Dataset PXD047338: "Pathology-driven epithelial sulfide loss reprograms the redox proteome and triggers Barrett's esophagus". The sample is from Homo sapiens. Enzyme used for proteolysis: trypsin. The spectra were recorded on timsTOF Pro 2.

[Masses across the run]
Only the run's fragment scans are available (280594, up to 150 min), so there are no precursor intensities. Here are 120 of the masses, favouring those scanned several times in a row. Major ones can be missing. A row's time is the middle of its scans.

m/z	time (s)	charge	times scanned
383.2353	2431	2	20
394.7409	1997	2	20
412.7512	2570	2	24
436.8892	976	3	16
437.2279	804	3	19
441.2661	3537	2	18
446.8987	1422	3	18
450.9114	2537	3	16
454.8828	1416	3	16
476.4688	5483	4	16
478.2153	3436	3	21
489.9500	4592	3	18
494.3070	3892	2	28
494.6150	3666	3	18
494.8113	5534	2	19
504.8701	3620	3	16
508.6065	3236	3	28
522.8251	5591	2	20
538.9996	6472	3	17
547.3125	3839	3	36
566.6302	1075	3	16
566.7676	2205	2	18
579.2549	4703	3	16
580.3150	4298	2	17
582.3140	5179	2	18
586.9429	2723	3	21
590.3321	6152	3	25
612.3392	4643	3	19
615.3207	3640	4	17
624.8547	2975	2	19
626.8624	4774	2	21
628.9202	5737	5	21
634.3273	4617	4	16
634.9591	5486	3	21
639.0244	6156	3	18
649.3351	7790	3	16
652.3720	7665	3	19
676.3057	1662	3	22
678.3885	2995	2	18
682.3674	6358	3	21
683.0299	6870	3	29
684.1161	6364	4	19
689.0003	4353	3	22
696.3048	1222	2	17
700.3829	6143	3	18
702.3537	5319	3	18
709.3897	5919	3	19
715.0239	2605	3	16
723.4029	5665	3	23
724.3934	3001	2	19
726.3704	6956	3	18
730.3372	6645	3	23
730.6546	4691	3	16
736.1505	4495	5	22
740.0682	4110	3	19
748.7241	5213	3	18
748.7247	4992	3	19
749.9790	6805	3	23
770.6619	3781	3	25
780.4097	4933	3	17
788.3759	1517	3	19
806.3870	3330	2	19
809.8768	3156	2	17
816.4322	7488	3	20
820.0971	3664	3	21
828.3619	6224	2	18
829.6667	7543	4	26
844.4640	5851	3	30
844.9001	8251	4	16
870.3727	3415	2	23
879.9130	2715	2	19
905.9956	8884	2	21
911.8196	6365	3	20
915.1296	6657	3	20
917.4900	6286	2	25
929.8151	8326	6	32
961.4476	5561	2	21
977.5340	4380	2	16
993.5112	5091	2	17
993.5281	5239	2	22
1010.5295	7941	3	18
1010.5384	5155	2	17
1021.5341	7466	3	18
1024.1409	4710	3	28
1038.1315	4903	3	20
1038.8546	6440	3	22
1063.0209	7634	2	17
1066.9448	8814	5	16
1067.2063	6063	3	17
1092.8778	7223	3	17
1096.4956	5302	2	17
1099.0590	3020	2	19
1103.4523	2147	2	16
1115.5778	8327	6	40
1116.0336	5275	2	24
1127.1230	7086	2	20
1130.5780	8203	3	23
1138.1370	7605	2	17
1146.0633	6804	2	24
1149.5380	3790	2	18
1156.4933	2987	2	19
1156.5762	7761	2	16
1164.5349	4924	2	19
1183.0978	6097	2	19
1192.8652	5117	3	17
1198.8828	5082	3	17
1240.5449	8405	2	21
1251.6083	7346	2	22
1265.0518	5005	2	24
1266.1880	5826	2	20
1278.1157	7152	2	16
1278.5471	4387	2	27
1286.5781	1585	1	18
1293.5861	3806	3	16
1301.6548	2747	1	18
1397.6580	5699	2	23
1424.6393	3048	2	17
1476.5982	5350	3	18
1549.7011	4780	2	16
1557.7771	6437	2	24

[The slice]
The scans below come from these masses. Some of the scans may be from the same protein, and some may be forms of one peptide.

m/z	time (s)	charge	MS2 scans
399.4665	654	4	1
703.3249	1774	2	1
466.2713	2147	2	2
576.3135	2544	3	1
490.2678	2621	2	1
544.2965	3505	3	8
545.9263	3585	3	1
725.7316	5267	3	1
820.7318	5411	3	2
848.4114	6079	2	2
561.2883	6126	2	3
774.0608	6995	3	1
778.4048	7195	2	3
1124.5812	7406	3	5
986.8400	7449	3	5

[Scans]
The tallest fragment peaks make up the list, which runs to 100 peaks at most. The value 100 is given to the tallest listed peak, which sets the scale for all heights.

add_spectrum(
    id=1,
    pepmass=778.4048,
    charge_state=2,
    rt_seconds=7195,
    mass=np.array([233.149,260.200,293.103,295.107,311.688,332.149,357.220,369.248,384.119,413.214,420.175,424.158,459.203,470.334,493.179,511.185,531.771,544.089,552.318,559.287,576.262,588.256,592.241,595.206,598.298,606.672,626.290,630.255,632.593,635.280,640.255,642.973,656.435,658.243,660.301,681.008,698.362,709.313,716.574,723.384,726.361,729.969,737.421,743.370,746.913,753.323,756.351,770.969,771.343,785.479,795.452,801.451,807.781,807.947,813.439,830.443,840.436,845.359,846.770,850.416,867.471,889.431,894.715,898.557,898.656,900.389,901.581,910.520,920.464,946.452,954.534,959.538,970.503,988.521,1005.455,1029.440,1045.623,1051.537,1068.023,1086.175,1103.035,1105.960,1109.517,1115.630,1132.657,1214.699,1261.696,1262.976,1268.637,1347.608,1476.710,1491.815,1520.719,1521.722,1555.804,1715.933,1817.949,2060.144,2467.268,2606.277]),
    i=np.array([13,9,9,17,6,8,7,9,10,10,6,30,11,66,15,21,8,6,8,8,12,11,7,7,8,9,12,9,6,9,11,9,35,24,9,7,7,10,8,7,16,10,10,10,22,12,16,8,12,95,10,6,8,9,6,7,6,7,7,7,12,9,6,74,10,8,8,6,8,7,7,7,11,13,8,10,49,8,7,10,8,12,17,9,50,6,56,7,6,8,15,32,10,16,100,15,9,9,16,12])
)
Best candidate: M[+15.9949]FESFIESVPLLK 99%
Source protein: cAMP-dependent protein kinase type II-alpha regulatory subunit (PRKAR2A, P13861)
Matched peaks: 260.20 -> y2 | 470.33 -> y4 | 656.44 -> y6 | 785.48 -> y7 | 898.56 -> y8 | 1045.62 -> y9 | 1132.66 -> y10 | 1261.70 -> y11 | 295.11 -> b2 | 424.16 -> b3 | 511.19 -> b4 | 658.24 -> b5 | 771.34 -> b6 | 900.39 -> b7 | 1115.63 -> y10-NH3 | 493.18 -> b4-H2O | 640.26 -> b5-H2O | 753.32 -> b6-H2O | 630.26 -> a5 | 1555.80 -> p

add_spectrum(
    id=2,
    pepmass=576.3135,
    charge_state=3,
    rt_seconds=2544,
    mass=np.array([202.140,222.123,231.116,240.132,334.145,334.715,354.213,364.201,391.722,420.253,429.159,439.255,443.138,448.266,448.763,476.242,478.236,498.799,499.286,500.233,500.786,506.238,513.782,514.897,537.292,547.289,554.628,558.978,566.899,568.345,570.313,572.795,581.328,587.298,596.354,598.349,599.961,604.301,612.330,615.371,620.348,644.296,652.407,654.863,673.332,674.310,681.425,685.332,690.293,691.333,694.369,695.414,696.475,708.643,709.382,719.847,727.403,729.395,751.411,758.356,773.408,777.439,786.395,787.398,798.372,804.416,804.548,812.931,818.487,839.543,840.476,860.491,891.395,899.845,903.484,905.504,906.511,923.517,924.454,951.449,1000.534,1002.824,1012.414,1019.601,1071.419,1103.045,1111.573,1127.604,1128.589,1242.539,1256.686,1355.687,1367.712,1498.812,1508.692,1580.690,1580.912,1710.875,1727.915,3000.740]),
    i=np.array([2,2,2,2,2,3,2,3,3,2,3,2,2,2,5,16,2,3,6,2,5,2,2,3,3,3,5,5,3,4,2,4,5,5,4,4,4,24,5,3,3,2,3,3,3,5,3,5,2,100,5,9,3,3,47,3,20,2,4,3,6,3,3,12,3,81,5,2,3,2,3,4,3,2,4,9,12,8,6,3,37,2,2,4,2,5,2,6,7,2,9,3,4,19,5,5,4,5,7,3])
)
Best candidate: EVLEKQPVLSQTEAR 99%
Source protein: Proteasome subunit beta type-4 (PSMB4, P28070)
Matched peaks: 476.24 -> y4 | 604.30 -> y5 | 691.33 -> y6 | 804.42 -> y7 | 903.48 -> y8 | 1000.53 -> y9 | 1128.59 -> y10 | 1256.69 -> y11 | 1498.81 -> y13 | 364.20 -> b6²⁺ | 923.52 -> b8 | 674.31 -> y6-NH3 | 1111.57 -> y10-NH3 | 1367.71 -> y12-H2O | 581.33 -> b5-H2O | 709.38 -> b6-H2O | 905.50 -> b8-H2O | 570.31 -> p-H2O³⁺ | 354.21 -> internal KQP | 499.29 -> internal LEKQ

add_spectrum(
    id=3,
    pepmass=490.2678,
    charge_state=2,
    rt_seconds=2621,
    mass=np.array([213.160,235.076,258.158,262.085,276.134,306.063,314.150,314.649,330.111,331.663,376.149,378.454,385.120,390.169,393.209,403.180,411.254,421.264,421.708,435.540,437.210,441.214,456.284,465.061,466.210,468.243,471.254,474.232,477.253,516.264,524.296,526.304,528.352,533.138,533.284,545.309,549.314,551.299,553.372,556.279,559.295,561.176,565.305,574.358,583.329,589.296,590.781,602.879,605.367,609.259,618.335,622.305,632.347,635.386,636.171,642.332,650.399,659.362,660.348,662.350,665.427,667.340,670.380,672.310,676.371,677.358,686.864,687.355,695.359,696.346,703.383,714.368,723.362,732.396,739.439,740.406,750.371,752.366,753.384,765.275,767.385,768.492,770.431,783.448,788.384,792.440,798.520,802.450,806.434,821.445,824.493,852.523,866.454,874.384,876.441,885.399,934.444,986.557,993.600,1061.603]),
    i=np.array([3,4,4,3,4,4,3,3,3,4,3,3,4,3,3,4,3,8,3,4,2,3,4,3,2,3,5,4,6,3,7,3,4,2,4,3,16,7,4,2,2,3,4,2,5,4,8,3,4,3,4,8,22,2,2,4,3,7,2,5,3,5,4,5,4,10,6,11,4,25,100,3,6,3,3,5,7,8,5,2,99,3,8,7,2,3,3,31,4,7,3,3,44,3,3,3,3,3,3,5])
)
Best candidate: IVAM[+15.9949]QFVR 98%
Source protein: Dihydropyrimidine dehydrogenase [NADP(+)] (DPYD, Q12882)
Matched peaks: 549.31 -> y4 | 696.35 -> y5 | 767.39 -> y6 | 866.45 -> y7 | 213.16 -> b2 | 559.30 -> b5 | 632.35 -> y5-CH4SO | 703.38 -> y6-CH4SO

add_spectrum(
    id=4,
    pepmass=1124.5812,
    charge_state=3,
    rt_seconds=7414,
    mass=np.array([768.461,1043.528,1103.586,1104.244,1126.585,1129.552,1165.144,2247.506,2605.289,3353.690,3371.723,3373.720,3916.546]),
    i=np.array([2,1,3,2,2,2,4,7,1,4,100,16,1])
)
Best candidate: VADKIQLINNMLDKVNEM[+15.9949]IIGGGM[+31.9898]AFTFLK 20%; VADKIQLINNM[+15.9949]LDKVNEMIIGGGM[+31.9898]AFTFLK 15%; none of these 65%
Source protein: Phosphoglycerate kinase 1 (PGK1, P00558), if the peptide is right
Matched peaks (best match): 768.46 -> b7 | 1043.53 -> b18²⁺ | 3371.72 -> p

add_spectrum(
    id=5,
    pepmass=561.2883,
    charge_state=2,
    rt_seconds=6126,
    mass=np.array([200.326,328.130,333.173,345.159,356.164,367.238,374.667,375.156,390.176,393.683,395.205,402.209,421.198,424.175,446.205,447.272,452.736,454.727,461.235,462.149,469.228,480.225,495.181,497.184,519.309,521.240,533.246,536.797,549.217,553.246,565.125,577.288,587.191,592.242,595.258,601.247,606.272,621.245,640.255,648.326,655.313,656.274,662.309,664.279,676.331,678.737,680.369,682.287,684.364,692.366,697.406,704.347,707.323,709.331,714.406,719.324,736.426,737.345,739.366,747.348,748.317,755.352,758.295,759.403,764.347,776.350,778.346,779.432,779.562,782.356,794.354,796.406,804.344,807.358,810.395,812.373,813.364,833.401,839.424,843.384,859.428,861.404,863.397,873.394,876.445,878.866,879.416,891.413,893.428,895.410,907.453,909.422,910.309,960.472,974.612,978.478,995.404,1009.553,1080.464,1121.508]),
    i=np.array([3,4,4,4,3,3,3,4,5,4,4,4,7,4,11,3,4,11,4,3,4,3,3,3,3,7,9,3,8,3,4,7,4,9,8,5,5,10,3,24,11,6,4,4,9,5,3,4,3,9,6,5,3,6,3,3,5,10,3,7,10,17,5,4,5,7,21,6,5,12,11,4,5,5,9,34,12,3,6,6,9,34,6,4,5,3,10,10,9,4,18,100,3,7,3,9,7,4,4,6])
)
Best candidate: VLPGVDALSNI and an aluminium ion in place of three protons (+23.958 Da), position not fixed by the fragments 90%
Source protein: Phosphoglycerate kinase 1 (PGK1, P00558)
Matched peaks: 333.17 -> y3 | 656.27 -> y6 | 755.35 -> y7 | 812.37 -> y8 | 909.42 -> y9 | 367.24 -> b4 | 676.33 -> b7 | 876.45 -> b9 | 737.35 -> y7-H2O | 794.35 -> y8-H2O | 891.41 -> y9-H2O | 648.33 -> a7

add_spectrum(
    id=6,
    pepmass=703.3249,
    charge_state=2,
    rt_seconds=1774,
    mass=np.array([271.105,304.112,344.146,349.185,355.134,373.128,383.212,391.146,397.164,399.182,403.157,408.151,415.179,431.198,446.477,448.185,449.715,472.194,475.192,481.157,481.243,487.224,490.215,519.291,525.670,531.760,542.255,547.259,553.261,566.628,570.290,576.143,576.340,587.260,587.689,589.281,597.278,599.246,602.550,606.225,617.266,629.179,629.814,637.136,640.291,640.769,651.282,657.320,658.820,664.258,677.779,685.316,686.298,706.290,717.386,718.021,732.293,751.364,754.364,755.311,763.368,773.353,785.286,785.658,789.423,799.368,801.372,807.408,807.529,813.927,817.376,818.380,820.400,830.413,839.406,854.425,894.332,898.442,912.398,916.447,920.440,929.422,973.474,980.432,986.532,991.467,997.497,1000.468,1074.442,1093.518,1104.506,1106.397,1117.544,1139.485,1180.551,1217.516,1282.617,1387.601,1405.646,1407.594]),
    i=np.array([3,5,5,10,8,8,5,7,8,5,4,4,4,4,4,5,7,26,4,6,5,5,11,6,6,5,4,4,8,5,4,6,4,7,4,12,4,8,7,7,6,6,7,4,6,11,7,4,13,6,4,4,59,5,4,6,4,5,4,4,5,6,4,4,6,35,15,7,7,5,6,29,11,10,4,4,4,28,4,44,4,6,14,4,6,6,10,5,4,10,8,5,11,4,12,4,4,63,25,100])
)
Best candidate: DVEAATGQDLGSSR 90%
Source protein: UV-stimulated scaffold protein A (UVSSA, Q2YD98)
Matched peaks: 349.19 -> y3 | 519.29 -> y5 | 920.44 -> y9 | 991.47 -> y10 | 531.76 -> y11²⁺ | 344.15 -> b3 | 415.18 -> b4 | 587.26 -> b6 | 1000.47 -> b10 | 801.37 -> y8-H2O | 973.47 -> y10-H2O | 397.16 -> b4-H2O | 755.31 -> b8-NH3 | 1405.65 -> p

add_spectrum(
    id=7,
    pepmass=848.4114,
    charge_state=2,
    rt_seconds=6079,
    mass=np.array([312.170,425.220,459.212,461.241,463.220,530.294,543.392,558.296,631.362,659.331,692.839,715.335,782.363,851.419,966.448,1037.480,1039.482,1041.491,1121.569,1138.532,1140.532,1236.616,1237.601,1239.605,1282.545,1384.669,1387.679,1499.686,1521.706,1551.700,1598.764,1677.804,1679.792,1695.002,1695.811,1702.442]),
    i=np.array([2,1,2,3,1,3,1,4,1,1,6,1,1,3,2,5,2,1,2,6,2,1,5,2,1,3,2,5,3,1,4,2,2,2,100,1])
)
Best candidate: PVDFVTADKFDENAK 99%
Source protein: Phosphoglycerate kinase 1 (PGK1, P00558)
Matched peaks: 461.24 -> y4 | 851.42 -> y7 | 966.45 -> y8 | 1037.48 -> y9 | 1138.53 -> y10 | 1237.60 -> y11 | 1384.67 -> y12 | 692.84 -> y12²⁺ | 1499.69 -> y13 | 1598.76 -> y14 | 558.30 -> b5 | 659.33 -> b6 | 530.29 -> a5 | 1695.81 -> p | 463.22 -> internal DFVT

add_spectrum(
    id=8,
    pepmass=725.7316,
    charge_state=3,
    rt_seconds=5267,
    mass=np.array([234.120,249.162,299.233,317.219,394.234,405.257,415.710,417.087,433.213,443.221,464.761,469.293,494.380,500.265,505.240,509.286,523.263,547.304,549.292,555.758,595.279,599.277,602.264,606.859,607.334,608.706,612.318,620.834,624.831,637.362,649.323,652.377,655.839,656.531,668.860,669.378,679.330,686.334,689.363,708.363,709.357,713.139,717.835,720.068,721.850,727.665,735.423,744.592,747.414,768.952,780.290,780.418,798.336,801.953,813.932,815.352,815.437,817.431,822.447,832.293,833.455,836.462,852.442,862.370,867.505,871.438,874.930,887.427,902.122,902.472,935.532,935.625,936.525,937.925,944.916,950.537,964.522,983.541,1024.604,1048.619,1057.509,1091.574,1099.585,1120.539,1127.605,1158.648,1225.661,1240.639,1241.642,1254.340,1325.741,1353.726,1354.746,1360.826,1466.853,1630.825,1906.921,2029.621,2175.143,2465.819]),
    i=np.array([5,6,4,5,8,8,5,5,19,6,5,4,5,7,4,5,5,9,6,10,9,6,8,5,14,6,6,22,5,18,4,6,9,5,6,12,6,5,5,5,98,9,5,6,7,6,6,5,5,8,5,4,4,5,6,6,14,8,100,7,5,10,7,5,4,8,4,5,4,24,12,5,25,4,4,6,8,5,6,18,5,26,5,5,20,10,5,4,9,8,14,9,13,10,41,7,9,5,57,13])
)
Best candidate: YLQKPGQSPQLLIYLGSNR 90%
Source protein: Immunoglobulin kappa variable 2D-28 (IGKV2D-28, P01615)
Matched peaks: 433.21 -> y4 | 709.36 -> y6 | 822.45 -> y7 | 935.53 -> y8 | 1048.62 -> y9 | 637.36 -> y11²⁺ | 815.44 -> b7 | 902.47 -> b8 | 500.27 -> b9²⁺ | 1127.61 -> b10 | 620.83 -> b11²⁺ | 1353.73 -> b12 | 1466.85 -> b13 | 1158.65 -> y10-H2O | 669.38 -> b6-H2O | 443.22 -> b8-NH3²⁺ | 612.32 -> b11-NH3²⁺ | 668.86 -> b12-NH3²⁺ | 249.16 -> a2 | 1099.59 -> a10 | 720.07 -> p-NH3³⁺ | 595.28 -> internal PGQSPQ

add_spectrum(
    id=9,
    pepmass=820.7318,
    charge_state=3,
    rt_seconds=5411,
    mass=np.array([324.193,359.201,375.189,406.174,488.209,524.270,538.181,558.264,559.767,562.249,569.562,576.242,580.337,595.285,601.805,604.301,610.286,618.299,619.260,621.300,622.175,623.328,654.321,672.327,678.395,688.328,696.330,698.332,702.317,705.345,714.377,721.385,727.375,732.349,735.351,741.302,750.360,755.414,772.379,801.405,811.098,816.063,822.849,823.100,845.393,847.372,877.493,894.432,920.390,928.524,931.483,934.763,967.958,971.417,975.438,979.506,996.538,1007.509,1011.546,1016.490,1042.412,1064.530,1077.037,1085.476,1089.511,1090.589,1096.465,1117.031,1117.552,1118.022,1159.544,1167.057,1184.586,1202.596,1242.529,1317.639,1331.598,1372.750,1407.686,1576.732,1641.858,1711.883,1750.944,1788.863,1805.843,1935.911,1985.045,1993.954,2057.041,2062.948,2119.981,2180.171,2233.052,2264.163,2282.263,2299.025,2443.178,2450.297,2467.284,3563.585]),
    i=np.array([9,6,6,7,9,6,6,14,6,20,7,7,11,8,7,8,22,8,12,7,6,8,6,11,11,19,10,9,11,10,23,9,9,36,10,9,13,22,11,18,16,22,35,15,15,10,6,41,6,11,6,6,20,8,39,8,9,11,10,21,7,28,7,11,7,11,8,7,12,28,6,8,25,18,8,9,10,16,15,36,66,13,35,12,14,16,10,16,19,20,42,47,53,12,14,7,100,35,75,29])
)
Best candidate: no peptide assigned

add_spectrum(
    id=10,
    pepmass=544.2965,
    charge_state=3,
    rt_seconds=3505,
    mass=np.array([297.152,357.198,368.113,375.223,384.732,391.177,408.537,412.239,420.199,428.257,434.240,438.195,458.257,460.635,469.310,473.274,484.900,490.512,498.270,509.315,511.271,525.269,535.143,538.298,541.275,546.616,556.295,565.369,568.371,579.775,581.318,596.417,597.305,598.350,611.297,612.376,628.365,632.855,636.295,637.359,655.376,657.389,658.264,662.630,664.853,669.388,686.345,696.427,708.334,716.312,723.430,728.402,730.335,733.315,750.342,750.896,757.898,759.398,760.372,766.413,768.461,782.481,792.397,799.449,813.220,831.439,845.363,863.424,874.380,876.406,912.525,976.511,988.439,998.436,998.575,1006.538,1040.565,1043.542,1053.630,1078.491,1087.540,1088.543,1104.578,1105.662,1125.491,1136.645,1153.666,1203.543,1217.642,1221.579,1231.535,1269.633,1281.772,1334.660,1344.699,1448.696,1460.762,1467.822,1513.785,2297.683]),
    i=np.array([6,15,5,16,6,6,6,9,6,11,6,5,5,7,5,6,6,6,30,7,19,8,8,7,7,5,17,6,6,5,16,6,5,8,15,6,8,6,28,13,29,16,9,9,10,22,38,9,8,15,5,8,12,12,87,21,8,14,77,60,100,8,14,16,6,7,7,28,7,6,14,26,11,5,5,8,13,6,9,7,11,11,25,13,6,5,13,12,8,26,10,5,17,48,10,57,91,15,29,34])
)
Best candidate: VADKIQLINNM[+15.9949]LDK 99%
Source protein: Phosphoglycerate kinase 1 (PGK1, P00558)
Matched peaks: 375.22 -> y3 | 636.30 -> y5 | 750.34 -> y6 | 863.42 -> y7 | 976.51 -> y8 | 1104.58 -> y9 | 1217.64 -> y10 | 1460.76 -> y12 | 766.41 -> y13²⁺ | 511.27 -> y13³⁺ | 655.38 -> b6 | 768.46 -> b7 | 384.73 -> b7²⁺ | 458.26 -> y4-CH4SO | 686.35 -> y6-CH4SO | 733.32 -> y6-NH3 | 1040.57 -> y9-CH4SO | 1087.54 -> y9-NH3 | 664.85 -> y11-NH3²⁺ | 1513.79 -> y13-H2O | 757.90 -> y13-NH3²⁺ | 509.32 -> b5-H2O | 637.36 -> b6-H2O | 538.30 -> p-H2O³⁺ | 1088.54 -> y9-NH3 13C

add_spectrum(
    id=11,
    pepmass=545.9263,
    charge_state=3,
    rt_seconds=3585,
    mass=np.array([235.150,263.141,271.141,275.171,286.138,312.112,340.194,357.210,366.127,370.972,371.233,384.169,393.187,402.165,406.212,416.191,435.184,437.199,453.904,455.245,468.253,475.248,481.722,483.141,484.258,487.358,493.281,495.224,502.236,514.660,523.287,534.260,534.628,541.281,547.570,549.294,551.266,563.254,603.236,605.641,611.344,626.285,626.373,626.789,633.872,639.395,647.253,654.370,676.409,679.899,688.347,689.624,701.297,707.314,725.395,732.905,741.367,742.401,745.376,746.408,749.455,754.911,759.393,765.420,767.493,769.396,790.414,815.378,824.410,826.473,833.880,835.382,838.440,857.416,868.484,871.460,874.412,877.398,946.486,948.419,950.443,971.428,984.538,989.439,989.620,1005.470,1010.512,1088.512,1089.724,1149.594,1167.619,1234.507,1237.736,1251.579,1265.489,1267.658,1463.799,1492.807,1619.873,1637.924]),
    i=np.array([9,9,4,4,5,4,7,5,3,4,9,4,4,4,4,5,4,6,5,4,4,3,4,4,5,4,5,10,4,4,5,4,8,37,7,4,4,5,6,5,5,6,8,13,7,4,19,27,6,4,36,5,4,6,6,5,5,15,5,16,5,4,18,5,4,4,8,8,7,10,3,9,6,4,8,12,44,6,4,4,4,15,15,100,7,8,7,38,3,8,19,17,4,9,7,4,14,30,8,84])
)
Best candidate: LGDVYVN[+0.9840]DAFGTAHR 99%
Source protein: Phosphoglycerate kinase 1 (PGK1, P00558) (or a close relative)
Matched peaks: 484.26 -> y4 | 541.28 -> y5 | 271.14 -> y5²⁺ | 688.35 -> y6 | 759.39 -> y7 | 874.41 -> y8 | 989.44 -> y9 | 495.22 -> y9²⁺ | 1088.51 -> y10 | 1251.58 -> y11 | 626.29 -> y11²⁺ | 286.14 -> b3 | 877.40 -> b8 | 948.42 -> b9 | 741.37 -> y7-H2O | 971.43 -> y9-H2O | 435.18 -> internal GDVY

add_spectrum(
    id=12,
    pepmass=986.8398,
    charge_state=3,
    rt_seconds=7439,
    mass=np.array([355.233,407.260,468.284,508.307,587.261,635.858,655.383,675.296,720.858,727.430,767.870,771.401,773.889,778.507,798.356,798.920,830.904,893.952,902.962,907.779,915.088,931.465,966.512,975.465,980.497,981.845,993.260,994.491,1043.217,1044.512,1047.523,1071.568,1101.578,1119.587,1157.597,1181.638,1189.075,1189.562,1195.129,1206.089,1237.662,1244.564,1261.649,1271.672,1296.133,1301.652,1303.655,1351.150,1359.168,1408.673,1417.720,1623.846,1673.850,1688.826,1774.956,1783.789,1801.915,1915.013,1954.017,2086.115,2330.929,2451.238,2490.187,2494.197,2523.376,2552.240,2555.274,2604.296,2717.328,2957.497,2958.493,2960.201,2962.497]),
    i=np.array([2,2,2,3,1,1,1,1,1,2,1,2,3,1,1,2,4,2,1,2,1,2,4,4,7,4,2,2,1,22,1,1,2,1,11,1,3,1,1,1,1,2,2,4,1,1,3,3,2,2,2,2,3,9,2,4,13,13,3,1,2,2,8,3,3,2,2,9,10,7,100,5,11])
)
Best candidate: IQLINNMLDKVNEM[+31.9898]IIGGGM[+15.9949]AFTFLK 40%; none of these 60%
Source protein: Phosphoglycerate kinase 1 (PGK1, P00558), if the peptide is right
Matched peaks: 407.26 -> y3 | 508.31 -> y4 | 655.38 -> y5 | 1044.51 -> y10 | 1157.60 -> y11 | 635.86 -> y12²⁺ | 1189.08 -> y21²⁺ | 2604.30 -> y23 | 2717.33 -> y24 | 1359.17 -> y24²⁺ | 355.23 -> b3 | 1688.83 -> b14 | 1801.92 -> b15 | 1915.01 -> b16 | 2451.24 -> b22 | 2552.24 -> b23 | 1954.02 -> b17-H2O | 2958.49 -> p

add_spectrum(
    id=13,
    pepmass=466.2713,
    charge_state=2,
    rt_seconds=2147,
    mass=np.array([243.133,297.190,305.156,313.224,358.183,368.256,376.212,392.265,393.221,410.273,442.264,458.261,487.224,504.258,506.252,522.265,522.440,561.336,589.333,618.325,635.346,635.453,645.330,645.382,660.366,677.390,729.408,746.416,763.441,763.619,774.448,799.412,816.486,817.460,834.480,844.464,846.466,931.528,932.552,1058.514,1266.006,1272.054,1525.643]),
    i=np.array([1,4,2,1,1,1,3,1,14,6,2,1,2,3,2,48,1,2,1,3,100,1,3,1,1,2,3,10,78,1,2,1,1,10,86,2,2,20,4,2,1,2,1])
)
Best candidate: PAKIEAFR 99%
Source protein: Phosphoglycerate kinase 1 (PGK1, P00558)
Matched peaks: 393.22 -> y3 | 522.27 -> y4 | 635.35 -> y5 | 763.44 -> y6 | 834.48 -> y7 | 297.19 -> b3 | 410.27 -> b4 | 305.16 -> y2-NH3 | 504.26 -> y4-H2O | 618.33 -> y5-NH3 | 746.42 -> y6-NH3 | 392.27 -> b4-H2O | 931.53 -> p | 243.13 -> internal IE | 313.22 -> internal AKI | 442.26 -> internal AKIE

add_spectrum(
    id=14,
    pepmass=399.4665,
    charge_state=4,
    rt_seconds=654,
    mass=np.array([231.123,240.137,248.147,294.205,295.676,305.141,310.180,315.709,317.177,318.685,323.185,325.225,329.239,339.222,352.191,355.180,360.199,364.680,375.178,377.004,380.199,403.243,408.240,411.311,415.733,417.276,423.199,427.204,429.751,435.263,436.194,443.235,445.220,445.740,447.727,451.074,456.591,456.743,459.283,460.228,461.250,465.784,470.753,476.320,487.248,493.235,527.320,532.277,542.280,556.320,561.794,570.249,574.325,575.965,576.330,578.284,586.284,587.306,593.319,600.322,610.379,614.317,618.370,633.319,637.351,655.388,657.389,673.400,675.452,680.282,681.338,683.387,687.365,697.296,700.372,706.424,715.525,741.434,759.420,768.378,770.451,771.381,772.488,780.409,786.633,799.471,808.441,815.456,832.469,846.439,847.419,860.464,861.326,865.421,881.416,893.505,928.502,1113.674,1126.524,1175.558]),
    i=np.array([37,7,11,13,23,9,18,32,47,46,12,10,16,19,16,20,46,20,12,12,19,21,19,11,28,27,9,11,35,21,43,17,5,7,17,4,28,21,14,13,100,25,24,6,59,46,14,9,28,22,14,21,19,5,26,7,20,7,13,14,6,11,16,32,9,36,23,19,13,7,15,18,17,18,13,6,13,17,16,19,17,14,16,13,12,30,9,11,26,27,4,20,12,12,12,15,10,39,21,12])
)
Best candidate: [+42.0106]-M[+15.9949]NKHQKPVLTGQR 99%
Source protein: eIF5-mimic protein 1 (BZW2, Q9Y6E2)
Matched peaks: 360.20 -> y3 | 461.25 -> y4 | 231.12 -> y4²⁺ | 574.33 -> y5 | 673.40 -> y6 | 770.45 -> y7 | 697.30 -> b5 | 443.24 -> y4-H2O | 556.32 -> y5-H2O | 655.39 -> y6-H2O | 680.28 -> b5-NH3

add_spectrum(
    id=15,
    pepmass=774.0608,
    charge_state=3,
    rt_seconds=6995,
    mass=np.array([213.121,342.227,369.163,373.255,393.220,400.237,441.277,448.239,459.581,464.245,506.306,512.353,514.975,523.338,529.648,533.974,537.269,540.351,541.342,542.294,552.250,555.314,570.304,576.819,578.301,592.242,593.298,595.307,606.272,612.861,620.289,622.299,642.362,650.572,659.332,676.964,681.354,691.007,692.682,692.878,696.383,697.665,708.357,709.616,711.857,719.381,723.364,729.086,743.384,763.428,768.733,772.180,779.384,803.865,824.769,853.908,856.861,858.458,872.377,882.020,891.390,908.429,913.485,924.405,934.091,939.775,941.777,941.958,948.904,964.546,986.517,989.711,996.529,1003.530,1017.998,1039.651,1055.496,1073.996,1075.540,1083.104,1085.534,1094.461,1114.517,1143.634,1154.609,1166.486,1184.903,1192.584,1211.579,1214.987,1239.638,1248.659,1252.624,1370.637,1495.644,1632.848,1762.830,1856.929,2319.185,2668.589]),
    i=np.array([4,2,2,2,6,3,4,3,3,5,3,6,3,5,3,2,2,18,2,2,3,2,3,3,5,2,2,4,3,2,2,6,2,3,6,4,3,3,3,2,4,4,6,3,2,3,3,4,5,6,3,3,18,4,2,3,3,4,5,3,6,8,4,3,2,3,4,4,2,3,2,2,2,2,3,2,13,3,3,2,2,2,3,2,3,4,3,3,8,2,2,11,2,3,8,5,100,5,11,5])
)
Best candidate: AKQIVW[+15.9949]NGPVGVFEWEAFAR 70%; none of these 30%
Source protein: Phosphoglycerate kinase 1 (PGK1, P00558), if the peptide is right
Matched peaks: 393.22 -> y3 | 593.30 -> y5 | 779.38 -> y6 | 908.43 -> y7 | 1055.50 -> y8 | 1211.58 -> y10 | 441.28 -> b4 | 540.35 -> b5 | 913.49 -> b8 | 555.31 -> b10²⁺ | 1856.93 -> b16 | 891.39 -> y7-NH3 | 1762.83 -> y15-H2O | 448.24 -> b8-H2O²⁺ | 1248.66 -> b12-NH3 | 512.35 -> a5 | 592.24 -> internal FEWE

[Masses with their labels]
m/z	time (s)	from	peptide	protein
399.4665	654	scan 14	[+42.0106]-M[+15.9949]NKHQKPVLTGQR	BZW2
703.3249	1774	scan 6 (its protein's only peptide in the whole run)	DVEAATGQDLGSSR	UVSSA (rests on one peptide)
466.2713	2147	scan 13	PAKIEAFR	PGK1
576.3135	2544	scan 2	EVLEKQPVLSQTEAR	PSMB4
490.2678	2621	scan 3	IVAM[+15.9949]QFVR	DPYD
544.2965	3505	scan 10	VADKIQLINNM[+15.9949]LDK	PGK1
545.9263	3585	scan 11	LGDVYVN[+0.9840]DAFGTAHR	PGK1 (or a close relative)
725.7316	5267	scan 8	YLQKPGQSPQLLIYLGSNR	IGKV2D-28
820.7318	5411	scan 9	unknown	-
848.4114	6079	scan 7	PVDFVTADKFDENAK	PGK1
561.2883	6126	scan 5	VLPGVDALSNI with an aluminium ion in place of three protons (+23.958 Da) (unlocalised)	PGK1
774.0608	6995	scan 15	AKQIVW[+15.9949]NGPVGVFEWEAFAR (uncertain)	PGK1, if the peptide is right
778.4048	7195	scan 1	M[+15.9949]FESFIESVPLLK	PRKAR2A
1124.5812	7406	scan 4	VADKIQLINNMLDKVNEM[+15.9949]IIGGGM[+31.9898]AFTFLK (only a guess)	PGK1, if the peptide is right
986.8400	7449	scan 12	IQLINNMLDKVNEM[+31.9898]IIGGGM[+15.9949]AFTFLK (only a guess)	PGK1, if the peptide is right

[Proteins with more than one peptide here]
- Scans 5, 7, 10, 11 and 13: 5 peptides of Phosphoglycerate kinase 1 (PGK1, P00558). These scans cover residues 144-151, 157-171, 217-230, 283-297 and 407-417 of its 417 residues. 1 of the peptides could also come from a close relative. Scans 4, 12 and 15 may belong here too.